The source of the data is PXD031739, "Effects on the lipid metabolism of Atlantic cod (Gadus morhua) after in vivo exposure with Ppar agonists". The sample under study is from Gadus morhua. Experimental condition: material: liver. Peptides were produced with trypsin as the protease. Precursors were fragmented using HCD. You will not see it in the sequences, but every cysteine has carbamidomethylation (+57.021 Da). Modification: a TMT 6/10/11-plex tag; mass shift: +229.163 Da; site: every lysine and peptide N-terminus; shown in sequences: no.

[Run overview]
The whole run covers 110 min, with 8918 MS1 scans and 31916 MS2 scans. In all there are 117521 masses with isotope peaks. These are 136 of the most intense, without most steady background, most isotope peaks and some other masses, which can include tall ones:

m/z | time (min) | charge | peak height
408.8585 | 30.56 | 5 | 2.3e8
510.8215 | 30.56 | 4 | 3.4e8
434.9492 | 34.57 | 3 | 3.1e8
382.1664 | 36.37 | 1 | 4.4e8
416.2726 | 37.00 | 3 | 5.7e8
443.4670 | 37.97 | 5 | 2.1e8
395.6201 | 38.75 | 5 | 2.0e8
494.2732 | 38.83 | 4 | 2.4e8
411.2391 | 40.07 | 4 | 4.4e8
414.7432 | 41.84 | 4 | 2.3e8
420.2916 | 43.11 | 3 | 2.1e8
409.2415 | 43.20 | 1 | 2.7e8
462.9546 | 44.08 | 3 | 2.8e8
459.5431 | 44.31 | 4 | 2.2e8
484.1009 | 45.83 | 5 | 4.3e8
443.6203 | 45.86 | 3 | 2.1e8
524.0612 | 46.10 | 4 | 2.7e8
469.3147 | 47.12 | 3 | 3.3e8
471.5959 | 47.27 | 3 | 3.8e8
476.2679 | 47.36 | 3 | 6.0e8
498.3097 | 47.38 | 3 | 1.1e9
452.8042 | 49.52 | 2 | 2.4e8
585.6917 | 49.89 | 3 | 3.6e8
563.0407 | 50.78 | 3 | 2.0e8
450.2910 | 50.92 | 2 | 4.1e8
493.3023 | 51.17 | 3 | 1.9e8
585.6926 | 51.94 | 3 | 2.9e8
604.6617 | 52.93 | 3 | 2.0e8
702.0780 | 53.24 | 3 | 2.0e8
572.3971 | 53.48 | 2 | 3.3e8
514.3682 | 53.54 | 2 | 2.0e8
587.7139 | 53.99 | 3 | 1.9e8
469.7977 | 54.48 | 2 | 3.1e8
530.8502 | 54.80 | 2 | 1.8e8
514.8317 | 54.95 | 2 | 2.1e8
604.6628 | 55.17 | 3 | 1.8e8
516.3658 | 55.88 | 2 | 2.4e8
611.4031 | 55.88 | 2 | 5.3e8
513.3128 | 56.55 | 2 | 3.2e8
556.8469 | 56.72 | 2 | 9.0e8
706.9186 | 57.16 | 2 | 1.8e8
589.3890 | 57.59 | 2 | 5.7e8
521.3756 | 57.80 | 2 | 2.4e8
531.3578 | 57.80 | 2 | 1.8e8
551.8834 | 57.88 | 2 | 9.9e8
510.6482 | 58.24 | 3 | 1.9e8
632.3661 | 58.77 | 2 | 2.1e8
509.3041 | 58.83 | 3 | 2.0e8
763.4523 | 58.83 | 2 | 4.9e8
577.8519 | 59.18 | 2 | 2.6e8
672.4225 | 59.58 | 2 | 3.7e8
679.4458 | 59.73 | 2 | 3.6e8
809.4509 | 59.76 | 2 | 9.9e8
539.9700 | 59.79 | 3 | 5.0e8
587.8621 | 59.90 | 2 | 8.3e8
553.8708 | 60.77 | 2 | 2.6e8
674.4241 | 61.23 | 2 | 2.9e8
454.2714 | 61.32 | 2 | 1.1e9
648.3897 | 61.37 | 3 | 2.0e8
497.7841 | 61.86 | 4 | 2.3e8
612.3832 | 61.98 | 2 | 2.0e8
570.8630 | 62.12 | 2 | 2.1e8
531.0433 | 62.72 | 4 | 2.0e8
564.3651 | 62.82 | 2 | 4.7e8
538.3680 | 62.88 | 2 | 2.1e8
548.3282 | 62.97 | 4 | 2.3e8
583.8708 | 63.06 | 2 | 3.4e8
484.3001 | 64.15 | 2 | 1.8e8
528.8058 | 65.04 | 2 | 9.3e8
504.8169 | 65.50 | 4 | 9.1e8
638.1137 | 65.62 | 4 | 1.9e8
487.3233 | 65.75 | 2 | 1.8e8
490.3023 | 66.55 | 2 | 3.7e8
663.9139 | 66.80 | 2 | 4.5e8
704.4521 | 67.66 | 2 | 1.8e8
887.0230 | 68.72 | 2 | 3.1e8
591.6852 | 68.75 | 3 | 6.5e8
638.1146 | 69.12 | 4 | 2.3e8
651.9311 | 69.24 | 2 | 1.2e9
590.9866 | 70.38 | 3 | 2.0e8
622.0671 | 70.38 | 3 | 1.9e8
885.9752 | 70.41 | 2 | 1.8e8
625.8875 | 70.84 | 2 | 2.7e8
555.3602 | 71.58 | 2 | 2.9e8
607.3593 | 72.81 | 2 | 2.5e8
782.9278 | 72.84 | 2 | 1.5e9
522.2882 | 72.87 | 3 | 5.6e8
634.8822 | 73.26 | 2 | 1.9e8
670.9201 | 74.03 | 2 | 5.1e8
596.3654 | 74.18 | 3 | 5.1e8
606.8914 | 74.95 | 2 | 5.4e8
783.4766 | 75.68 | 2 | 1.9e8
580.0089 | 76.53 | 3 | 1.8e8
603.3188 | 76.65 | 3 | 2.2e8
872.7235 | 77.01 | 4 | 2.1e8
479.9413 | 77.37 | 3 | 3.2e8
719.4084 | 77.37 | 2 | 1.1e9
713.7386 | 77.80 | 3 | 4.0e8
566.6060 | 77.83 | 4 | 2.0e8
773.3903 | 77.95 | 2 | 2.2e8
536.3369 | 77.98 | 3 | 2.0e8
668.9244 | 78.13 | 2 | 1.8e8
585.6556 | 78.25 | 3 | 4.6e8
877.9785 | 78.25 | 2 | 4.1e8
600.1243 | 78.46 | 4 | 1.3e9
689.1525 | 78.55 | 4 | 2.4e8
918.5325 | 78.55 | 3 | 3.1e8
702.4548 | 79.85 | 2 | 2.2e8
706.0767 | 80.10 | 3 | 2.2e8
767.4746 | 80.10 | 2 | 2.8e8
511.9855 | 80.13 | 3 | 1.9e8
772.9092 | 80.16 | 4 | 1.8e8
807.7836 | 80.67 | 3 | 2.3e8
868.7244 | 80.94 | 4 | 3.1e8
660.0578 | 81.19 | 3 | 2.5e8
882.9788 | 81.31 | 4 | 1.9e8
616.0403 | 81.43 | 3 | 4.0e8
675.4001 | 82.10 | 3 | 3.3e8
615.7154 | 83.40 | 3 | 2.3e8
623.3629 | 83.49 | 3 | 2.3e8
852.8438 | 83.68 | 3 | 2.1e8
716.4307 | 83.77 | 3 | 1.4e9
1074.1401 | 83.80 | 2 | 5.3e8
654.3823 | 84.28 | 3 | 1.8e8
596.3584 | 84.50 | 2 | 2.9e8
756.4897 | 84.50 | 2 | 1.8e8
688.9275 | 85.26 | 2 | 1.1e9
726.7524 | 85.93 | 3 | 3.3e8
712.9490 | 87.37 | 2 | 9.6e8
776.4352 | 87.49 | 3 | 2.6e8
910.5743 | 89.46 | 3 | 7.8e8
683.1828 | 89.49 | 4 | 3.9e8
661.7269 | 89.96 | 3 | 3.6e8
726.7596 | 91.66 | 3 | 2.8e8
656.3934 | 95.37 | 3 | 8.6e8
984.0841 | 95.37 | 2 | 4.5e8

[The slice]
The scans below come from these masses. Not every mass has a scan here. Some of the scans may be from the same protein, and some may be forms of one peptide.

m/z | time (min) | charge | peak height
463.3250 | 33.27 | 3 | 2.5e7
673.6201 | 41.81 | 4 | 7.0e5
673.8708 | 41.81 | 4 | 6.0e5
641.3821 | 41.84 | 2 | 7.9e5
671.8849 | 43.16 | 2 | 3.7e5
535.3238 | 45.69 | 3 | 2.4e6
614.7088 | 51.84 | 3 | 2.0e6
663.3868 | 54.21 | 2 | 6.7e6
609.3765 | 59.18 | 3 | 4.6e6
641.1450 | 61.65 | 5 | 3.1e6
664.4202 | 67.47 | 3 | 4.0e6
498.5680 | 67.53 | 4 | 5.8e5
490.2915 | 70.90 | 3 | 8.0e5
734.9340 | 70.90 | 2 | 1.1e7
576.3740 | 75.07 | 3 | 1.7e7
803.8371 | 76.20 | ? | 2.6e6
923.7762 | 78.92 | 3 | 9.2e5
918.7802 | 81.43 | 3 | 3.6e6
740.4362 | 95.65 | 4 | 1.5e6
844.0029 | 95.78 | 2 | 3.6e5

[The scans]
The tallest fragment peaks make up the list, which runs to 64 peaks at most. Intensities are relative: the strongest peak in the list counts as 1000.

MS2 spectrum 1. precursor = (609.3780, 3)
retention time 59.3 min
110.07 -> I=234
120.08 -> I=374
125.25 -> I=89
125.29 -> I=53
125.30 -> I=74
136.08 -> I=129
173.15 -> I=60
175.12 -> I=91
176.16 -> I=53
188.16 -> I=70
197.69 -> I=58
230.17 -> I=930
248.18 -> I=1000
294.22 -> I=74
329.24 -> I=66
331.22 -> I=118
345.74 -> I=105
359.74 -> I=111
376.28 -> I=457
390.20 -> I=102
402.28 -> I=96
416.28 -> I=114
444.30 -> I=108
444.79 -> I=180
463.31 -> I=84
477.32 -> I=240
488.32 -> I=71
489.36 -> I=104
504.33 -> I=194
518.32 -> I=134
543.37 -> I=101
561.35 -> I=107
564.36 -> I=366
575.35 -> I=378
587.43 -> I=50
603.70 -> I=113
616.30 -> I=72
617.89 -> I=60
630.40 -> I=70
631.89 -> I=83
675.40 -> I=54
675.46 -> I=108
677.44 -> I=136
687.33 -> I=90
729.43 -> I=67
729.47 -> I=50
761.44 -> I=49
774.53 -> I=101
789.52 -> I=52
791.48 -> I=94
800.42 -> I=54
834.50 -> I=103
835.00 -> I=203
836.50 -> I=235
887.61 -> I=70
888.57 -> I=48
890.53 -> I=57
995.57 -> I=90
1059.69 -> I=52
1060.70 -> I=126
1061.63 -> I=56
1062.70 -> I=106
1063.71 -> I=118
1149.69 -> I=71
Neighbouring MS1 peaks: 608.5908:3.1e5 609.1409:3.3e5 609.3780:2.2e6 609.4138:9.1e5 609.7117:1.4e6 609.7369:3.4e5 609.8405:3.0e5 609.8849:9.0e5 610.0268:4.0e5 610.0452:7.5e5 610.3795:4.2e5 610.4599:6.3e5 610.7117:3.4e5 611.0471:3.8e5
Possible peptides:
  KMLGFNLSTK, probability 99%
Peaks accounted for:
mz,ion
120.08,immonium F
230.17,cleaved tag
294.22,b(1)(2+)
359.74,b(2)(2+)
376.28,y(1)
416.28,b(3)(2+)
444.79,b(4)(2+)
477.32,y(2)
518.32,b(5)(2+)
564.36,y(3)
575.35,b(6)(2+)
587.43,b(1)
603.70,precursor-NH3(3+)
631.89,b(7)(2+)
675.40,b(8)(2+)
677.44,y(4)
791.48,y(5)
888.57,b(4)
995.57,y(7)
1149.69,b(6)

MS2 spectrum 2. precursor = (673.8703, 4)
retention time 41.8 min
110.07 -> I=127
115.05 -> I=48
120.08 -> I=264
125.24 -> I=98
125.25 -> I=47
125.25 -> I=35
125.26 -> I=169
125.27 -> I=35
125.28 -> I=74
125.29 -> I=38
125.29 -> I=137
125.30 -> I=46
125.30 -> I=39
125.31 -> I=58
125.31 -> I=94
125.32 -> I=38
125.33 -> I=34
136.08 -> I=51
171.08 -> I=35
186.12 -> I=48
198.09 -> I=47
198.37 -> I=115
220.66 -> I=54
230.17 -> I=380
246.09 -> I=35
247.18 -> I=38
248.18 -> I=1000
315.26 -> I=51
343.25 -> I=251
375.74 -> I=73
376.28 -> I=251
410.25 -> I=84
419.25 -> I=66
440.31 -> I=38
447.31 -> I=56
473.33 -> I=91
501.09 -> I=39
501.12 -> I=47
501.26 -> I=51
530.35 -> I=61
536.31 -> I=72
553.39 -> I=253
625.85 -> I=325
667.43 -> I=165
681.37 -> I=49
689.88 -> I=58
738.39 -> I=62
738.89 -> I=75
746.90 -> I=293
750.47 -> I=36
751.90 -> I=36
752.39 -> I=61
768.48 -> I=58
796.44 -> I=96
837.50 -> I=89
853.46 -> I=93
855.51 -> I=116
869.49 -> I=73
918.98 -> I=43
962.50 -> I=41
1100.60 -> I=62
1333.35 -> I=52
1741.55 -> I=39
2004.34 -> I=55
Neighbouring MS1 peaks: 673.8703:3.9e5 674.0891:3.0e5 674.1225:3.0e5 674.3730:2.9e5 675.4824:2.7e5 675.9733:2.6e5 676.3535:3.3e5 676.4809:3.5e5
Possible peptides:
  IPINTSMNVNQPQRPVHCK isolated at M+1, probability 99%
Peaks accounted for:
mz,ion
110.07,immonium H
230.17,cleaved tag
246.09,int. MN
315.26,a(1)
343.25,b(1)
376.28,y(1)
440.31,b(2)
536.31,y(2)
553.39,b(3)
625.85,y(8)(2+)
667.43,b(4)
681.37,y(9)-NH3(2+)
689.88,y(9)(2+)
738.39,y(10)-NH3(2+)
738.89,y(10)-NH3(2+)+i
746.90,y(10)(2+)
750.47,b(5)-H2O
768.48,b(5)
796.44,y(11)(2+)
837.50,b(6)-H2O
853.46,y(12)(2+)
855.51,b(6)
869.49,y(5)
918.98,y(13)(2+)
962.50,y(14)(2+)
1100.60,b(8)

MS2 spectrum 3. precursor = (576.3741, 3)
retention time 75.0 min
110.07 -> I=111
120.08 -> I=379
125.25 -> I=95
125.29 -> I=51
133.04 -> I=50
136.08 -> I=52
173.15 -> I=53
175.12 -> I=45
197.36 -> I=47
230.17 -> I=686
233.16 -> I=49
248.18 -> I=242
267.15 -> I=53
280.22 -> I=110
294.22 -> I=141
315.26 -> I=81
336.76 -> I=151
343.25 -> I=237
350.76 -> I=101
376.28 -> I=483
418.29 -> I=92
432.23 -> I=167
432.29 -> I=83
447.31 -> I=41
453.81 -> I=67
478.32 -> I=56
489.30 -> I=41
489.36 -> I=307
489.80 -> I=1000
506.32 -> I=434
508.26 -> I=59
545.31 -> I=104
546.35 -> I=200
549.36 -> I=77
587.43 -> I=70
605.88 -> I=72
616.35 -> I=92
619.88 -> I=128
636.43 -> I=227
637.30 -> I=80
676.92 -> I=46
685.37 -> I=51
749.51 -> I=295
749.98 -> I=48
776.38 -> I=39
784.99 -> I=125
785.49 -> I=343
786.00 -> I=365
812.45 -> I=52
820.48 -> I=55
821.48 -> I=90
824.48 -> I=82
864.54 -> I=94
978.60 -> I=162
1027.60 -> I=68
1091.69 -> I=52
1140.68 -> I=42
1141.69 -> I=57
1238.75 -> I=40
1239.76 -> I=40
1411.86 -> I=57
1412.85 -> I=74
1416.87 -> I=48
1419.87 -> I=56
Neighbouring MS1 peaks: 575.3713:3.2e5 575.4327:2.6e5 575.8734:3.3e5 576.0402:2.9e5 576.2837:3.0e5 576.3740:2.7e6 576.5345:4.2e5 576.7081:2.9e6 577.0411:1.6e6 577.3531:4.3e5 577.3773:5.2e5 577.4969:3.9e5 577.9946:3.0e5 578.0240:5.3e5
Possible peptides:
  KLYDLFLK, probability 99%
Peaks accounted for:
mz,ion
120.08,immonium F
136.08,immonium Y
230.17,cleaved tag
294.22,b(1)(2+)
350.76,b(2)(2+)
376.28,y(1)
432.29,b(3)(2+)
489.36,y(2)
489.80,b(4)(2+)
546.35,b(5)(2+)
587.43,b(1)
619.88,b(6)(2+)
636.43,y(3)
749.51,y(4)
864.54,y(5)
978.60,b(4)
1027.60,y(6)
1091.69,b(5)
1140.68,y(7)
1141.69,y(7)+i
1238.75,b(6)
1239.76,b(6)+i

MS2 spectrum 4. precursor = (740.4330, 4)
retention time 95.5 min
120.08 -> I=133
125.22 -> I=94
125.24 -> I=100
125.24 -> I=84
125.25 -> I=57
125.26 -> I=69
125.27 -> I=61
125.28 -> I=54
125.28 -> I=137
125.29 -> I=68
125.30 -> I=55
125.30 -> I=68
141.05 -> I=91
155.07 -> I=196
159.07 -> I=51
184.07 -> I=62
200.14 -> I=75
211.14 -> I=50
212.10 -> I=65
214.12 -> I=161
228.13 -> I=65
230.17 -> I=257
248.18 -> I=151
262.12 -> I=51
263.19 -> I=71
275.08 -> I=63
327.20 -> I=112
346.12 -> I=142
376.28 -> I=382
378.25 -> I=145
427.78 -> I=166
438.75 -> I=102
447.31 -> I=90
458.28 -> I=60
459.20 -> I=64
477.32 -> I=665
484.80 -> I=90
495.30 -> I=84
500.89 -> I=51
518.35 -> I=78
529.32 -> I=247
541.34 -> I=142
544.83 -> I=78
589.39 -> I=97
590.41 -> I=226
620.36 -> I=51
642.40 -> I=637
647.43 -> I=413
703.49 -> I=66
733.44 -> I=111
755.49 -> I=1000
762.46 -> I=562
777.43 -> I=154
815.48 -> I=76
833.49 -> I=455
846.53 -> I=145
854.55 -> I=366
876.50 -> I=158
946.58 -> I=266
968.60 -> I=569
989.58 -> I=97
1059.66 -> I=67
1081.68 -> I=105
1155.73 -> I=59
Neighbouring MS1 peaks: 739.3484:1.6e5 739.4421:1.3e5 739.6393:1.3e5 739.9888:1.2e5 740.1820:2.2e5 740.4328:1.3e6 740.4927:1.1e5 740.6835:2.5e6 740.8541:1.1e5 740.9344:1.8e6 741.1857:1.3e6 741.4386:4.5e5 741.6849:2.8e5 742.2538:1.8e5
Possible peptides:
  VEAILVNIFGGIVNCAIIAN[+0.9840]GITK, probability 99%
Peaks accounted for:
mz,ion
120.08,immonium F
200.14,int. NI-CO
214.12,int. VN
228.13,int. NI
230.17,cleaved tag
262.12,int. FGG
275.08,int. NC
327.20,int. LVN
346.12,int. NCA
376.28,y(1)
458.28,b(2)
459.20,int. NCAI
477.32,y(2)
529.32,b(3)
590.41,y(3)
642.40,b(4)
647.43,y(4)
755.49,b(5)
762.46,y(5)
815.48,y(6)-H2O
833.49,y(6)
854.55,b(6)
946.58,y(7)
968.60,b(7)
1059.66,y(8)
1081.68,b(8)

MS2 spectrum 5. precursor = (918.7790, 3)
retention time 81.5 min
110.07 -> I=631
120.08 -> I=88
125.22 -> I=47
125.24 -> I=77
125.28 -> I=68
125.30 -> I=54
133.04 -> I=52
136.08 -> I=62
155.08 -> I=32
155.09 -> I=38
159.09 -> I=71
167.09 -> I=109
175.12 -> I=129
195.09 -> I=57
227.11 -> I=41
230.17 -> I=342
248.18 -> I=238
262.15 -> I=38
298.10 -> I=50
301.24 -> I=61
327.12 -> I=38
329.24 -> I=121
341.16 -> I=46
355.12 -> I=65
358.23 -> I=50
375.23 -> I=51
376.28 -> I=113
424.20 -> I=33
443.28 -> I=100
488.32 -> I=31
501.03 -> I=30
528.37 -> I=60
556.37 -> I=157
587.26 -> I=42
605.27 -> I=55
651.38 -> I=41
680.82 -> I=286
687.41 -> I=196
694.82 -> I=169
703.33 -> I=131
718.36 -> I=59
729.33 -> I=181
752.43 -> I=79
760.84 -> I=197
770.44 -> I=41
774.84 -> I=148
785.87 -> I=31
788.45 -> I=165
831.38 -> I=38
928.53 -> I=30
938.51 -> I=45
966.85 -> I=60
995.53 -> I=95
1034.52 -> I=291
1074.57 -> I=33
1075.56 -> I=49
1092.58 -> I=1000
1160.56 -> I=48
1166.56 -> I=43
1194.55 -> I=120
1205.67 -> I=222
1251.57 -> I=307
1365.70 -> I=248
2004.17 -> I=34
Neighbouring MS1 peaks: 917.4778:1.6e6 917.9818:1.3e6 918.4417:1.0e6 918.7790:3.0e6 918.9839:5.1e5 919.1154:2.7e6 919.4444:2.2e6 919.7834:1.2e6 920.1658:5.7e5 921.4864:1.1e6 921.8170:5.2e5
Possible peptides:
  VNLMTMDCGHCLPGWTYILSR isolated at M+1, probability 99%
Peaks accounted for:
mz,ion
110.07,immonium H
133.04,immonium C(cam)
136.08,immonium Y
155.08,int. PG
159.09,immonium W
167.09,int. GH-CO
175.12,y(1)
195.09,int. GH
230.17,cleaved tag
262.15,y(2)
298.10,int. HC
301.24,a(1)
329.24,b(1)
341.16,int. PGW
355.12,int. CGH
375.23,y(3)
443.28,b(2)
488.32,y(4)
528.37,a(3)
556.37,b(3)
605.27,int. PGWTY
651.38,y(5)
687.41,b(4)
694.82,b(10)(2+)
718.36,int. PGWTYI
752.43,y(6)
770.44,b(5)-H2O
774.84,b(11)(2+)
788.45,b(5)
831.38,b(12)(2+)
938.51,y(7)
995.53,y(8)
1034.52,b(7)
1074.57,y(9)-H2O
1075.56,y(9)-NH3
1092.58,y(9)
1166.56,a(8)
1194.55,b(8)
1205.67,y(10)
1251.57,b(9)
1365.70,y(11)

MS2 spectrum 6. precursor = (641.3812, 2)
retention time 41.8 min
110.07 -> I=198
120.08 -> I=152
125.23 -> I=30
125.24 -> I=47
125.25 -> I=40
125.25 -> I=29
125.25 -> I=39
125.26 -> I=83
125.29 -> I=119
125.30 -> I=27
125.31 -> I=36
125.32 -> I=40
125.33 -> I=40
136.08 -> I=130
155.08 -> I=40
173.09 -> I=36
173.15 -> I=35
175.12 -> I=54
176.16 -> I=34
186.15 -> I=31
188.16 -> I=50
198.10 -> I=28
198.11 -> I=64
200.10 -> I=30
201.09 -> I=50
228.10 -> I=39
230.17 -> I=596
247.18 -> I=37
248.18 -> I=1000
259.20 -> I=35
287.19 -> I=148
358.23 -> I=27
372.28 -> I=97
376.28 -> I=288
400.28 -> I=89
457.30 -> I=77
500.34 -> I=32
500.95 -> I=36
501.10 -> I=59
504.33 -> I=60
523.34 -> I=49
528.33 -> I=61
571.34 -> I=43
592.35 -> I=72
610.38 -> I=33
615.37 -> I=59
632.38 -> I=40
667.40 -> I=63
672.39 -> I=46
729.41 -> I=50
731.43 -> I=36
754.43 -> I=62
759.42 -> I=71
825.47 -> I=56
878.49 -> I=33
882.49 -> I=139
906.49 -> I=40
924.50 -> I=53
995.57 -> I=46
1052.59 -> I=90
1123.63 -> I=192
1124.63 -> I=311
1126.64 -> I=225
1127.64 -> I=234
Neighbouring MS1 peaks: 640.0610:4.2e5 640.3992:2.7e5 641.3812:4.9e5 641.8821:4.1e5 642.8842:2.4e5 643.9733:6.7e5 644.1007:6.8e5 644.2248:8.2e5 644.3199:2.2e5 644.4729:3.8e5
Possible peptides:
  GLGASGSFK, probability 50%
  GIGASGSFK, probability 50%
Peaks accounted for (first sequence):
mz,ion
120.08,immonium F
230.17,cleaved tag
259.20,a(1)
287.19,b(1)
372.28,a(2)
376.28,y(1)
400.28,b(2)
457.30,b(3)
500.34,a(4)
523.34,y(2)
528.33,b(4)
610.38,y(3)
615.37,b(5)
632.38,precursor-H2O(2+)
667.40,y(4)
672.39,b(6)
731.43,a(7)
754.43,y(5)
759.42,b(7)
825.47,y(6)
878.49,a(8)
882.49,y(7)
906.49,b(8)
995.57,y(8)

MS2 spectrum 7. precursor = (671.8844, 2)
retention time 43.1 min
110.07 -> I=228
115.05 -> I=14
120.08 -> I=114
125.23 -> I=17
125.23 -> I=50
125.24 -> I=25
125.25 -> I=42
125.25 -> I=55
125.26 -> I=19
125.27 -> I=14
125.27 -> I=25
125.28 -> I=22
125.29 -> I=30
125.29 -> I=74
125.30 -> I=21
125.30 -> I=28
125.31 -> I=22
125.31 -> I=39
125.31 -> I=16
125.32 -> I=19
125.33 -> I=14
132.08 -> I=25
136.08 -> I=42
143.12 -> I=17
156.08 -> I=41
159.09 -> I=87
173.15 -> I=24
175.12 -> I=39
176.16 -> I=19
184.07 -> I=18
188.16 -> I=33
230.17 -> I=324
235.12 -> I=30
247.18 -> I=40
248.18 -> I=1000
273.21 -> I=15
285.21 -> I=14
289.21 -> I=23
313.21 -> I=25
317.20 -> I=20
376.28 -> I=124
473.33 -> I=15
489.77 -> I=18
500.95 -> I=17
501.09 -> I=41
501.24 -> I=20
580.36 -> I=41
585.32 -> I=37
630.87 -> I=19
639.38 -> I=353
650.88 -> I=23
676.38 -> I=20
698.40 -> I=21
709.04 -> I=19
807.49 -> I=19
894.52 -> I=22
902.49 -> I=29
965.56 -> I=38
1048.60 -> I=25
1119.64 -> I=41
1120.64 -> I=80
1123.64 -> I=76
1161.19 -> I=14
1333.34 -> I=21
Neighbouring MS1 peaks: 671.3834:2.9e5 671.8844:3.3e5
Possible peptides:
  M[+15.9949]ASNLGFK isolated at M+1, probability 85%
Peaks accounted for:
mz,ion
120.08,immonium F
230.17,cleaved tag
376.28,y(1)
580.36,y(3)
585.32,b(4)-CH4SO
639.38,precursor-CH4SO(2+)
698.40,b(5)-CH4SO
807.49,y(5)
894.52,y(6)
902.49,b(7)-CH4SO
965.56,y(7)

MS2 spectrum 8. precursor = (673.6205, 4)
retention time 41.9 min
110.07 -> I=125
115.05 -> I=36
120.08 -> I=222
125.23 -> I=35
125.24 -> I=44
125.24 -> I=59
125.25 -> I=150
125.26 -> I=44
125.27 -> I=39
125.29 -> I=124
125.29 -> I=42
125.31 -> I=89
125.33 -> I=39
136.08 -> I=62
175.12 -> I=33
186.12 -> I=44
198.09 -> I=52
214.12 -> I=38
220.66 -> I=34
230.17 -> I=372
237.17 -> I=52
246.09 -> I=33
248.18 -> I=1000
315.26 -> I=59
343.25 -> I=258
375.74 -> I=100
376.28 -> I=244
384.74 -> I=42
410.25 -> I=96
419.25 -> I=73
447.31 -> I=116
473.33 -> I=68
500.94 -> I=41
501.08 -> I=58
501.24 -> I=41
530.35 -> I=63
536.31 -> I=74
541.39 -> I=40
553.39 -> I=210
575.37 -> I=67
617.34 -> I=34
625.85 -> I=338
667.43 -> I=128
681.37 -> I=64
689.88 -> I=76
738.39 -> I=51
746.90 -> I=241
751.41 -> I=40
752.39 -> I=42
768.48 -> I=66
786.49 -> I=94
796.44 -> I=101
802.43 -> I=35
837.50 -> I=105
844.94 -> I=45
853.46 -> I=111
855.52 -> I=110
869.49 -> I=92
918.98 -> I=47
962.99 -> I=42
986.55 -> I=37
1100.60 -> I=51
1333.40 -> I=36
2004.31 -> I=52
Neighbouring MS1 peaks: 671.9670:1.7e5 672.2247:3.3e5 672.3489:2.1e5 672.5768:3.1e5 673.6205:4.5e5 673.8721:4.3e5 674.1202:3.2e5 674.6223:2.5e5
Possible peptides:
  IPINTSMNVNQPQRPVHCK, probability 99%
Peaks accounted for:
mz,ion
110.07,immonium H
186.12,int. NV-CO
214.12,int. NV
230.17,cleaved tag
246.09,int. MN
315.26,a(1)
343.25,b(1)
376.28,y(1)
536.31,y(2)
553.39,b(3)
617.34,y(8)-NH3(2+)
625.85,y(8)(2+)
667.43,b(4)
681.37,y(9)-NH3(2+)
689.88,y(9)(2+)
738.39,y(10)-NH3(2+)
746.90,y(10)(2+)
768.48,b(5)
796.44,y(11)(2+)
837.50,b(6)-H2O
844.94,y(12)-NH3(2+)
853.46,y(12)(2+)
855.52,b(6)
869.49,y(5)
918.98,y(13)(2+)
986.55,b(7)
1100.60,b(8)

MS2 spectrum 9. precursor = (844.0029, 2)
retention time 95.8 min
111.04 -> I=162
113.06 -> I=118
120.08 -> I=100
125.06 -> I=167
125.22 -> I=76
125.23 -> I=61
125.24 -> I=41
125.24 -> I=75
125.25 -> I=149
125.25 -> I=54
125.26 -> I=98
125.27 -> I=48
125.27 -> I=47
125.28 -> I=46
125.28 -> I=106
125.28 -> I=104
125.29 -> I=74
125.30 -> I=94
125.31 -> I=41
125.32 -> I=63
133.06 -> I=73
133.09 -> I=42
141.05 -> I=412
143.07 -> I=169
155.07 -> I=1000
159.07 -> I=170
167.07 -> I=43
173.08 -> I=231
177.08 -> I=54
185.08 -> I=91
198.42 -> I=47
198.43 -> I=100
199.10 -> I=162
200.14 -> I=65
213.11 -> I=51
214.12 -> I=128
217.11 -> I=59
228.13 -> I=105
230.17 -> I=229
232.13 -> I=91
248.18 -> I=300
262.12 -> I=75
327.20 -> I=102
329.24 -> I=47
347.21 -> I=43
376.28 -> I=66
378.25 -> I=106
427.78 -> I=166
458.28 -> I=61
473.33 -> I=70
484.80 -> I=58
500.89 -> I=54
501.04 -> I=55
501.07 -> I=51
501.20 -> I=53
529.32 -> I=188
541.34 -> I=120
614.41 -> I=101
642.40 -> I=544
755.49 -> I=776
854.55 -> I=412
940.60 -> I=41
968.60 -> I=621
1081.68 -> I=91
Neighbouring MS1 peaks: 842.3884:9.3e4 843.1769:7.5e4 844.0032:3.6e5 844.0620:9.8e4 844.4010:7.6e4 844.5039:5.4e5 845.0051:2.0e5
Against scan 4, this peptide measures about 1271.71 Da lighter. Recurring here: scan 4's b(2), b(3), b(4), b(5), b(6), b(7) and b(8).
Possible peptides:
  VEAILVNIFGGIVN, probability 99%
Peaks accounted for:
mz,ion
120.08,immonium F
133.06,y(1)
214.12,y(2)-H2O
228.13,int. GGI
230.17,cleaved tag
232.13,y(2)
262.12,int. FGG
327.20,y(3)-H2O
329.24,b(1)
458.28,b(2)
529.32,b(3)
614.41,a(4)
642.40,b(4)
755.49,b(5)
854.55,b(6)
940.60,a(7)
968.60,b(7)
1081.68,b(8)

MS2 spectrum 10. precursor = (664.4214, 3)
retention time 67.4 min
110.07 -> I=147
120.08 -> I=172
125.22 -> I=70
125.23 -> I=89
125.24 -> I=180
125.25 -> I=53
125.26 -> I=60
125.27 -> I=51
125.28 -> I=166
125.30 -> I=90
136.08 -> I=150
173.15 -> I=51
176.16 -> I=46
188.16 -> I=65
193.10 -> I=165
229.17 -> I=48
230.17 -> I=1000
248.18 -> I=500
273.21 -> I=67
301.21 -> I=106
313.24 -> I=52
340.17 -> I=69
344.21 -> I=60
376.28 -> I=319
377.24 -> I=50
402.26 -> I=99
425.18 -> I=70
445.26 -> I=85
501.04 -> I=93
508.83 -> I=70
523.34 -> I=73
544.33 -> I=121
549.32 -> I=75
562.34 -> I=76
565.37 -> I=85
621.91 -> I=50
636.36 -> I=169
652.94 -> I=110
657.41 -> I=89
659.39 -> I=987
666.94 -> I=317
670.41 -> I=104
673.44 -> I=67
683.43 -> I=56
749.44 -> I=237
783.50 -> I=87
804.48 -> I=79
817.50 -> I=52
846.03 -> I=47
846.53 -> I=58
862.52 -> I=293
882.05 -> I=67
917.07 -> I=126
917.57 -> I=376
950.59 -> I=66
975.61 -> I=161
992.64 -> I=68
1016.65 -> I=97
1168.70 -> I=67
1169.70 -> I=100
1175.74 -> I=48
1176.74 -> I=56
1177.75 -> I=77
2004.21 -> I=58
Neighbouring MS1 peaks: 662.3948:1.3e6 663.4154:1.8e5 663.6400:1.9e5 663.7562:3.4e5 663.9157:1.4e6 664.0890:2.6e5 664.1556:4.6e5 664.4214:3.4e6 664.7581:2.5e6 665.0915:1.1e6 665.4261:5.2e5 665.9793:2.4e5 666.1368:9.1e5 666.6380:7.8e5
Possible peptides:
  ATFSLLLKPGEK, probability 99%
Peaks accounted for:
mz,ion
120.08,immonium F
230.17,cleaved tag
273.21,a(1)
301.21,b(1)
376.28,y(1)
402.26,b(2)
508.83,y(5)(2+)
544.33,y(3)-H2O
549.32,b(3)
562.34,y(3)
565.37,y(6)(2+)
621.91,y(7)(2+)
636.36,b(4)
659.39,y(4)
666.94,b(8)(2+)
749.44,b(5)
846.03,y(11)(2+)
846.53,y(11)(2+)+i
862.52,b(6)
975.61,b(7)
1016.65,y(5)

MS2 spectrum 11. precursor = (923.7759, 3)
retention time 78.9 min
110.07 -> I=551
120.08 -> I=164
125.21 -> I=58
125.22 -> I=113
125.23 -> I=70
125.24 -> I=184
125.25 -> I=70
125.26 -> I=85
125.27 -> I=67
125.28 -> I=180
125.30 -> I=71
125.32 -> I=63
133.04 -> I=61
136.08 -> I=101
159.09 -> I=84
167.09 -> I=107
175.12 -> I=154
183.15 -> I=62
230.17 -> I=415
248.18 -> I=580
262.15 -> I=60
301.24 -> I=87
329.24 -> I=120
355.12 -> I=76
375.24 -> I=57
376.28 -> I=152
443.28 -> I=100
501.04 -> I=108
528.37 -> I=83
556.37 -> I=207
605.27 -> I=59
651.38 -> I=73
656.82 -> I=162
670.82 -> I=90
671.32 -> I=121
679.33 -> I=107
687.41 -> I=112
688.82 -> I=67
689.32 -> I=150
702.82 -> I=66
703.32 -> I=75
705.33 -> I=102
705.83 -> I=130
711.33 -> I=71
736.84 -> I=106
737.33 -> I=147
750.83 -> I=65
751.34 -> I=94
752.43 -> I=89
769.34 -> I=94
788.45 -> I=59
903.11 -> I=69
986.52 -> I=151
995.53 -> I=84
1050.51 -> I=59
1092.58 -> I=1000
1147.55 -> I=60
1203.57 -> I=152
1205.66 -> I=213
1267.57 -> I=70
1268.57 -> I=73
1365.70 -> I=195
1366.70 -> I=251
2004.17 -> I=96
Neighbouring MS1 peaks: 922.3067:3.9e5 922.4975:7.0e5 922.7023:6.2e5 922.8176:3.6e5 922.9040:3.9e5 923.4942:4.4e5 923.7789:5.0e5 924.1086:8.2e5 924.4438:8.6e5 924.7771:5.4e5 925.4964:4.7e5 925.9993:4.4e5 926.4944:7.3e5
Possible peptides:
  VNLMTM[+15.9949]DCGHCLPGWTYILSR, probability 99%
Peaks accounted for:
mz,ion
110.07,immonium H
133.04,immonium C(cam)
136.08,immonium Y
159.09,immonium W
175.12,y(1)
230.17,cleaved tag
262.15,y(2)
301.24,a(1)
329.24,b(1)
355.12,int. CGH
375.24,y(3)
443.28,b(2)
528.37,a(3)
556.37,b(3)
605.27,int. PGWTY
651.38,y(5)
687.41,b(4)
702.82,b(10)(2+)
703.32,b(10)(2+)+i
752.43,y(6)
788.45,b(5)
986.52,b(7)-CH4SO
995.53,y(8)
1050.51,b(7)
1092.58,y(9)
1203.57,b(9)-CH4SO
1205.66,y(10)
1267.57,b(9)
1268.57,b(9)+i
1365.70,y(11)
1366.70,y(11)+i

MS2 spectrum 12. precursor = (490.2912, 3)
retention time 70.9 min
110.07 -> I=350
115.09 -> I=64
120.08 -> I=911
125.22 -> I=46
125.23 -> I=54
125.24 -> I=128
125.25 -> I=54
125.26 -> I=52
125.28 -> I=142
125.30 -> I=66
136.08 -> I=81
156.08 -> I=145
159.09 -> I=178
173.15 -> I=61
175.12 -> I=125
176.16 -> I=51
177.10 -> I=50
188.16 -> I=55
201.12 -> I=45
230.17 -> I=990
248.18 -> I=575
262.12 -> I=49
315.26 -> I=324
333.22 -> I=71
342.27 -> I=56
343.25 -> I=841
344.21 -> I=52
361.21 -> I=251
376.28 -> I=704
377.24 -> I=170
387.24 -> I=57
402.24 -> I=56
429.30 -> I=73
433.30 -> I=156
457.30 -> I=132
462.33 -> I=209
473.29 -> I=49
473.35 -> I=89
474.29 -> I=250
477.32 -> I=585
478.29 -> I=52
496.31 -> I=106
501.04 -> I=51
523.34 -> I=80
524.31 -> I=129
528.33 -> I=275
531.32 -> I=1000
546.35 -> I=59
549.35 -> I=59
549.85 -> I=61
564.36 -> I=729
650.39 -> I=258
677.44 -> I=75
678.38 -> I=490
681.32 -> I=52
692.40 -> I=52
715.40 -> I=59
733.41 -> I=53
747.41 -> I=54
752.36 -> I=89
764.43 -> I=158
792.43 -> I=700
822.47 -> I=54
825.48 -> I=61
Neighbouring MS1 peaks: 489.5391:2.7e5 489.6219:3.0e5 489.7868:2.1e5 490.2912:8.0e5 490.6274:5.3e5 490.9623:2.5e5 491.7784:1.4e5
Compared with scan 1, this peptide measures about 357.26 Da lighter. The peaks in common include that scan's y(1), y(2), y(3) and y(4). Moved by the same mass: scan 1's b(4) to 531.32 (b(3) here), b(6) to 792.43 (b(5) here).
Possible peptides:
  MLGFNLSTK, probability 99%
Peaks accounted for:
mz,ion
120.08,immonium F
201.12,int. LS
230.17,cleaved tag
262.12,int. FN
333.22,a(1)
361.21,b(1)
376.28,y(1)
387.24,y(5)-H2O(2+)
474.29,b(2)
477.32,y(2)
531.32,b(3)
546.35,y(3)-H2O
564.36,y(3)
650.39,a(4)
677.44,y(4)
678.38,b(4)
764.43,a(5)
792.43,b(5)

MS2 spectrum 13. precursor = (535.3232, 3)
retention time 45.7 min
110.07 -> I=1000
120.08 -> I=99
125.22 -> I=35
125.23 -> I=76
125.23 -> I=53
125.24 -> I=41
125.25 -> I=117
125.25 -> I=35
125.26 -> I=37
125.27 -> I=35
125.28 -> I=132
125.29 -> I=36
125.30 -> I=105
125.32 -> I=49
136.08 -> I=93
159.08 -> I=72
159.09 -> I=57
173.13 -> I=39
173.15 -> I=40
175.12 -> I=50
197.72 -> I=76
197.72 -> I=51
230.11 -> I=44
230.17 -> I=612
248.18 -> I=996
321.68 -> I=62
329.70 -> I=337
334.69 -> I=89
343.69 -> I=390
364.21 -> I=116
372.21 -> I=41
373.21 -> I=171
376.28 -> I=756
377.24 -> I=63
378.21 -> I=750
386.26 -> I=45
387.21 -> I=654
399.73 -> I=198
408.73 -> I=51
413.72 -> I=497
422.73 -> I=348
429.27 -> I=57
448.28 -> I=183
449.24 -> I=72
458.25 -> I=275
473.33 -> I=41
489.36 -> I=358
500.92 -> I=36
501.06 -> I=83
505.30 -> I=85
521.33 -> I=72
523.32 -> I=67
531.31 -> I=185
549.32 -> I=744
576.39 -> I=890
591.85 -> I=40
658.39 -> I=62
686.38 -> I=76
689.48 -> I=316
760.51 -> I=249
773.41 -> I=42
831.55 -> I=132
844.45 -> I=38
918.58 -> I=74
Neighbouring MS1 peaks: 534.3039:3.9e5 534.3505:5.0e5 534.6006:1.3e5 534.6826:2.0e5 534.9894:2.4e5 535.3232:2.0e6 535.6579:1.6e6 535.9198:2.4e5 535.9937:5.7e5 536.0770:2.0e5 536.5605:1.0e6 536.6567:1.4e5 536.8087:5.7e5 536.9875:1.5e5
Possible peptides:
  FATHSAALSIK, probability 99%
Peaks accounted for:
mz,ion
110.07,immonium H
120.08,immonium F
159.08,int. SA
230.11,int. SAA
230.17,cleaved tag
334.69,b(4)-H2O(2+)
343.69,b(4)(2+)
376.28,y(1)
377.24,b(1)
378.21,b(5)-H2O(2+)
387.21,b(5)(2+)
413.72,b(6)-H2O(2+)
422.73,b(6)(2+)
448.28,b(2)
449.24,b(7)-H2O(2+)
458.25,b(7)(2+)
489.36,y(2)
521.33,a(3)
531.31,b(3)-H2O
549.32,b(3)
576.39,y(3)
658.39,a(4)
686.38,b(4)
689.48,y(4)
760.51,y(5)
773.41,b(5)
831.55,y(6)
844.45,b(6)
918.58,y(7)

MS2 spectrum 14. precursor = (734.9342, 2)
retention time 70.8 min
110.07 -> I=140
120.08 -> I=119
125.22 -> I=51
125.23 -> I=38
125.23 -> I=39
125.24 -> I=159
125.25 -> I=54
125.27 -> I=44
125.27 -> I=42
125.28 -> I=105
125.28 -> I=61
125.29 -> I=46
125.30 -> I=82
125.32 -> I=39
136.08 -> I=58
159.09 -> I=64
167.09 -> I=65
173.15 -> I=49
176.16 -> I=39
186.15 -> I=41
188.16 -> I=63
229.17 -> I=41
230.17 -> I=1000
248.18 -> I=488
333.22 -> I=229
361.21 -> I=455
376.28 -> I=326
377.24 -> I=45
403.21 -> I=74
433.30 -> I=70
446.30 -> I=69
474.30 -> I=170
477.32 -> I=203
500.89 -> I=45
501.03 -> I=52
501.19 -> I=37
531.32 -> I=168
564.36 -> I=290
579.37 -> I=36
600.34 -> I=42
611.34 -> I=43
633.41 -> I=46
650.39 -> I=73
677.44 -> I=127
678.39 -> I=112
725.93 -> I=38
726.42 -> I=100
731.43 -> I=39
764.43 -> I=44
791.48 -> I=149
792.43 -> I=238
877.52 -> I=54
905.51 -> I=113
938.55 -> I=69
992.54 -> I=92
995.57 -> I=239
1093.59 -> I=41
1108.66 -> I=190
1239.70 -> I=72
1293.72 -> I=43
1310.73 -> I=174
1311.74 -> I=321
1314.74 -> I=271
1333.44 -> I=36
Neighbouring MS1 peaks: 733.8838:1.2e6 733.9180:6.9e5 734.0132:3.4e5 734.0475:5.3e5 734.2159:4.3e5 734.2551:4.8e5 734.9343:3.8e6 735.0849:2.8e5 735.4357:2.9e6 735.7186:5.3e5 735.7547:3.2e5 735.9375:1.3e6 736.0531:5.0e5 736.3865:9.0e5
Same neutral mass as scan 12, in a different charge state and at about the same time. The peaks in common include that scan's b(2), b(3), b(4), b(5), y(1), y(2), y(3) and y(4).
Possible peptides:
  MLGFNLSTK, probability 99%
Peaks accounted for:
mz,ion
120.08,immonium F
230.17,cleaved tag
333.22,a(1)
361.21,b(1)
376.28,y(1)
446.30,a(2)
474.30,b(2)
477.32,y(2)
531.32,b(3)
564.36,y(3)
650.39,a(4)
677.44,y(4)
678.39,b(4)
725.93,precursor-H2O(2+)
726.42,precursor-NH3(2+)
764.43,a(5)
791.48,y(5)
792.43,b(5)
877.52,a(6)
905.51,b(6)
938.55,y(6)
992.54,b(7)
995.57,y(7)
1093.59,b(8)
1108.66,y(8)

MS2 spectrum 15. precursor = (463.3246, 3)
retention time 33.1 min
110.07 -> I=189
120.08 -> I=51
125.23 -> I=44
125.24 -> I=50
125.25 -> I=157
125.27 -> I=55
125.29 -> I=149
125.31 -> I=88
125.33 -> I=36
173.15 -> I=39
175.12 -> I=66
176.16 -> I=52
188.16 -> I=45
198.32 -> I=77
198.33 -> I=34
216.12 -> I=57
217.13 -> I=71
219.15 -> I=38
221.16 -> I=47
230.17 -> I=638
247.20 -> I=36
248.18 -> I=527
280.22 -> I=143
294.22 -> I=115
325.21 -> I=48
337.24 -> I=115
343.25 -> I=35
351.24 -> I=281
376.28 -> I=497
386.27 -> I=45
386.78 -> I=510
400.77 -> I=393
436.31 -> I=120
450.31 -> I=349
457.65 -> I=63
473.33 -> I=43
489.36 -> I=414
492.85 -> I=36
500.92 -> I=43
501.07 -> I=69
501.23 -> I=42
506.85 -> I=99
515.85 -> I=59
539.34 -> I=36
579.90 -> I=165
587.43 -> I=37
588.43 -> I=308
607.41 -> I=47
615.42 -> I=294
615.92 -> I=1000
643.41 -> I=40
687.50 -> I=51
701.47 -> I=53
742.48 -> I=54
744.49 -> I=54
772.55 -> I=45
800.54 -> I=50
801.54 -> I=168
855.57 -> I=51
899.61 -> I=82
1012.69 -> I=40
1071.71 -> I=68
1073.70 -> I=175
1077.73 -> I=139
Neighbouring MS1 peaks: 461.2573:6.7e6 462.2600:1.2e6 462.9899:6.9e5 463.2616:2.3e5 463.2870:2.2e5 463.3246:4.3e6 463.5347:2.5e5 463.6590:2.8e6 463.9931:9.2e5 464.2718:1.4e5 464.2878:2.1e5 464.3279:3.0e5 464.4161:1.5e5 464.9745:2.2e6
Possible peptides: no confident match

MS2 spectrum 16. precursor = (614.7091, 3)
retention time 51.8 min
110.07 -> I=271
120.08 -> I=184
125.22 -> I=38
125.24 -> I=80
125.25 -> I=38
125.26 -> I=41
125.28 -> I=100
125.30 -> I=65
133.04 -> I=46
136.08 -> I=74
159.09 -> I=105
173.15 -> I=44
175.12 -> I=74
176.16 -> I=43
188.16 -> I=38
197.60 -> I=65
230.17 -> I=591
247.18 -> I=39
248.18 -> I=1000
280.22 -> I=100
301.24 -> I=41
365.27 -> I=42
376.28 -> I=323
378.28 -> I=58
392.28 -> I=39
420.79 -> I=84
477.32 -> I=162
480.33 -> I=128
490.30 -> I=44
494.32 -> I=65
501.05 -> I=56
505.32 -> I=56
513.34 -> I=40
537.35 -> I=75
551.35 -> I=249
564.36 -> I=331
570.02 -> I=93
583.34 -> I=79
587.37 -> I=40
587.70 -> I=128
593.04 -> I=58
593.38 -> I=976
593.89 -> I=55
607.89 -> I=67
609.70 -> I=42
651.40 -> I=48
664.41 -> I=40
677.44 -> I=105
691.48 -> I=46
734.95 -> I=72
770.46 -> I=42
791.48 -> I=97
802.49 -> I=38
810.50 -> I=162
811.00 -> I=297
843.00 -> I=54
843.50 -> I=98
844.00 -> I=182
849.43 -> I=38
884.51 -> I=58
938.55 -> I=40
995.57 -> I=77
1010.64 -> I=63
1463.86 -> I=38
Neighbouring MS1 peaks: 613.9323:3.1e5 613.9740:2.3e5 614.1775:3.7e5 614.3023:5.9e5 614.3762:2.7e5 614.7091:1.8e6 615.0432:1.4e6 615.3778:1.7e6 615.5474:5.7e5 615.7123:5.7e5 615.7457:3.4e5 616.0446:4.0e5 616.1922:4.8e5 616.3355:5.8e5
Against scan 1, this peptide measures about 15.99 Da heavier. The peaks in common include scan 1's y(1), y(2), y(3), y(4), y(5) and y(7). Shifted by that mass, divided by the ion's charge: that scan's b(6)(2+) to 583.34.
Possible peptides:
  KM[+15.9949]LGFNLSTK, probability 99%
Peaks accounted for:
mz,ion
120.08,immonium F
230.17,cleaved tag
376.28,y(1)
477.32,y(2)
564.36,y(3)
583.34,b(6)(2+)
593.38,precursor-CH4SO(3+)
677.44,y(4)
791.48,y(5)
938.55,y(6)
995.57,y(7)

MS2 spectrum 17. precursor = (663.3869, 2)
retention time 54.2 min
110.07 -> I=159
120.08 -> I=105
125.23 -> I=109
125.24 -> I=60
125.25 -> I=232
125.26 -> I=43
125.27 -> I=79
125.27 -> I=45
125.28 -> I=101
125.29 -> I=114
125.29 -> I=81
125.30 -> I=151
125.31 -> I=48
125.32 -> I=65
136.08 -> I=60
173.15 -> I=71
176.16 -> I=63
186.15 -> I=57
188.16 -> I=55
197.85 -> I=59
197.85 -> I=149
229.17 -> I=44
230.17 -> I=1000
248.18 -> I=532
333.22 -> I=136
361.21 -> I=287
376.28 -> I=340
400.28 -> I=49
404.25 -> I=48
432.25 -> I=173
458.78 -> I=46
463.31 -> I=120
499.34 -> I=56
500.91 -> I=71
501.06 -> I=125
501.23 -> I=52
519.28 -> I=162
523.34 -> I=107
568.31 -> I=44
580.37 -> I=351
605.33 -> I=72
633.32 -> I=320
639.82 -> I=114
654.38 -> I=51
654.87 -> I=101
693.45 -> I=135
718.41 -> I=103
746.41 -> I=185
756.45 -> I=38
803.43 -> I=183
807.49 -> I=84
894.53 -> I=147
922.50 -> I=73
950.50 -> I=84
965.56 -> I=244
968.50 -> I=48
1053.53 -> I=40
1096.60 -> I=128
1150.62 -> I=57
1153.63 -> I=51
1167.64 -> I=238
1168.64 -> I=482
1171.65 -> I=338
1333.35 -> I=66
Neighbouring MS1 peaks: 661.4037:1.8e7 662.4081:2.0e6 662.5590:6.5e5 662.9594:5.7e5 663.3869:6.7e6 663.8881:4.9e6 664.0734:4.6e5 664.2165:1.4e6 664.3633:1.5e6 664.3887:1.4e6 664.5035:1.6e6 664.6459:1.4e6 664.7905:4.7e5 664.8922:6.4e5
Possible peptides:
  MASNLGFK, probability 99%
Peaks accounted for:
mz,ion
120.08,immonium F
230.17,cleaved tag
333.22,a(1)
361.21,b(1)
376.28,y(1)
404.25,y(5)(2+)
432.25,b(2)
519.28,b(3)
523.34,y(2)
580.37,y(3)
605.33,a(4)
633.32,b(4)
654.38,precursor-H2O(2+)
654.87,precursor-NH3(2+)
693.45,y(4)
718.41,a(5)
746.41,b(5)
803.43,b(6)
807.49,y(5)
894.53,y(6)
922.50,a(7)
950.50,b(7)
965.56,y(7)

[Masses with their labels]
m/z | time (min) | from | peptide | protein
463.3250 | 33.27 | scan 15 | unknown | -
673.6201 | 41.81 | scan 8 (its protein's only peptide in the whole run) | IPINTSMNVNQPQRPVHCK | Protein kinase, interferon-inducible double stranded RNA dependent activator (A0A8C5C0Z7) (rests on one peptide)
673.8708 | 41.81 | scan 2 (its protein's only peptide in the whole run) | IPINTSMNVNQPQRPVHCK isolated at M+1 | Protein kinase, interferon-inducible double stranded RNA dependent activator (A0A8C5C0Z7) (rests on one peptide)
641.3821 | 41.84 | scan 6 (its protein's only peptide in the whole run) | GLGASGSFK (I or L uncertain) | H1.0 linker histone (A0A8C5BUK9) (rests on one peptide)
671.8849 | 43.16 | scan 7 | M[+15.9949]ASNLGFK isolated at M+1 | SUCLG2
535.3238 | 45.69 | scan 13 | FATHSAALSIK | Splicing factor, proline- and glutamine-rich-like (A0A8C5CMY5)
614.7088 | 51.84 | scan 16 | KM[+15.9949]LGFNLSTK | SUCLG2
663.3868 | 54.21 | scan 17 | MASNLGFK | SUCLG2
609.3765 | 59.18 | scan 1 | KMLGFNLSTK | SUCLG2
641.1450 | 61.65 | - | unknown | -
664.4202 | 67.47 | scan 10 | ATFSLLLKPGEK | Splicing factor, proline- and glutamine-rich-like (A0A8C5CMY5)
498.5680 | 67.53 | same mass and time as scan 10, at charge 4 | ATFSLLLKPGEK | Splicing factor, proline- and glutamine-rich-like (A0A8C5CMY5)
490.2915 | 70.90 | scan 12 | MLGFNLSTK | SUCLG2
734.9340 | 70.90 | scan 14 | MLGFNLSTK | SUCLG2
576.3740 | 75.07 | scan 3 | KLYDLFLK | SUCLG2
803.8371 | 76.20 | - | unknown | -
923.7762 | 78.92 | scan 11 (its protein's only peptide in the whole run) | VNLMTM[+15.9949]DCGHCLPGWTYILSR | C-type lectin domain-containing protein (A0A8C5D2R5) (rests on one peptide)
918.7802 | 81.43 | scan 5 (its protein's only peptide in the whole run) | VNLMTMDCGHCLPGWTYILSR isolated at M+1 | C-type lectin domain-containing protein (A0A8C5D2R5) (rests on one peptide)
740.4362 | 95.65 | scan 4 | VEAILVNIFGGIVNCAIIAN[+0.9840]GITK | SUCLG2
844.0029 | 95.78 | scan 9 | VEAILVNIFGGIVN | SUCLG2

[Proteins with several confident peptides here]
- Scans 1, 3, 4, 7, 9, 12, 14, 16 and 17: 6 peptides of Succinate--CoA ligase [GDP-forming] subunit beta, mitochondrial (SUCLG2, A0A8C5CLZ5). These scans cover residues 153-162, 241-248, 261-268 and 389-412 of its 465 residues.
- Scans 10 and 13: 2 peptides of Splicing factor, proline- and glutamine-rich-like (LOC115535636, A0A8C5CMY5). These scans cover residues 277-288 and 363-373 of its 692 residues.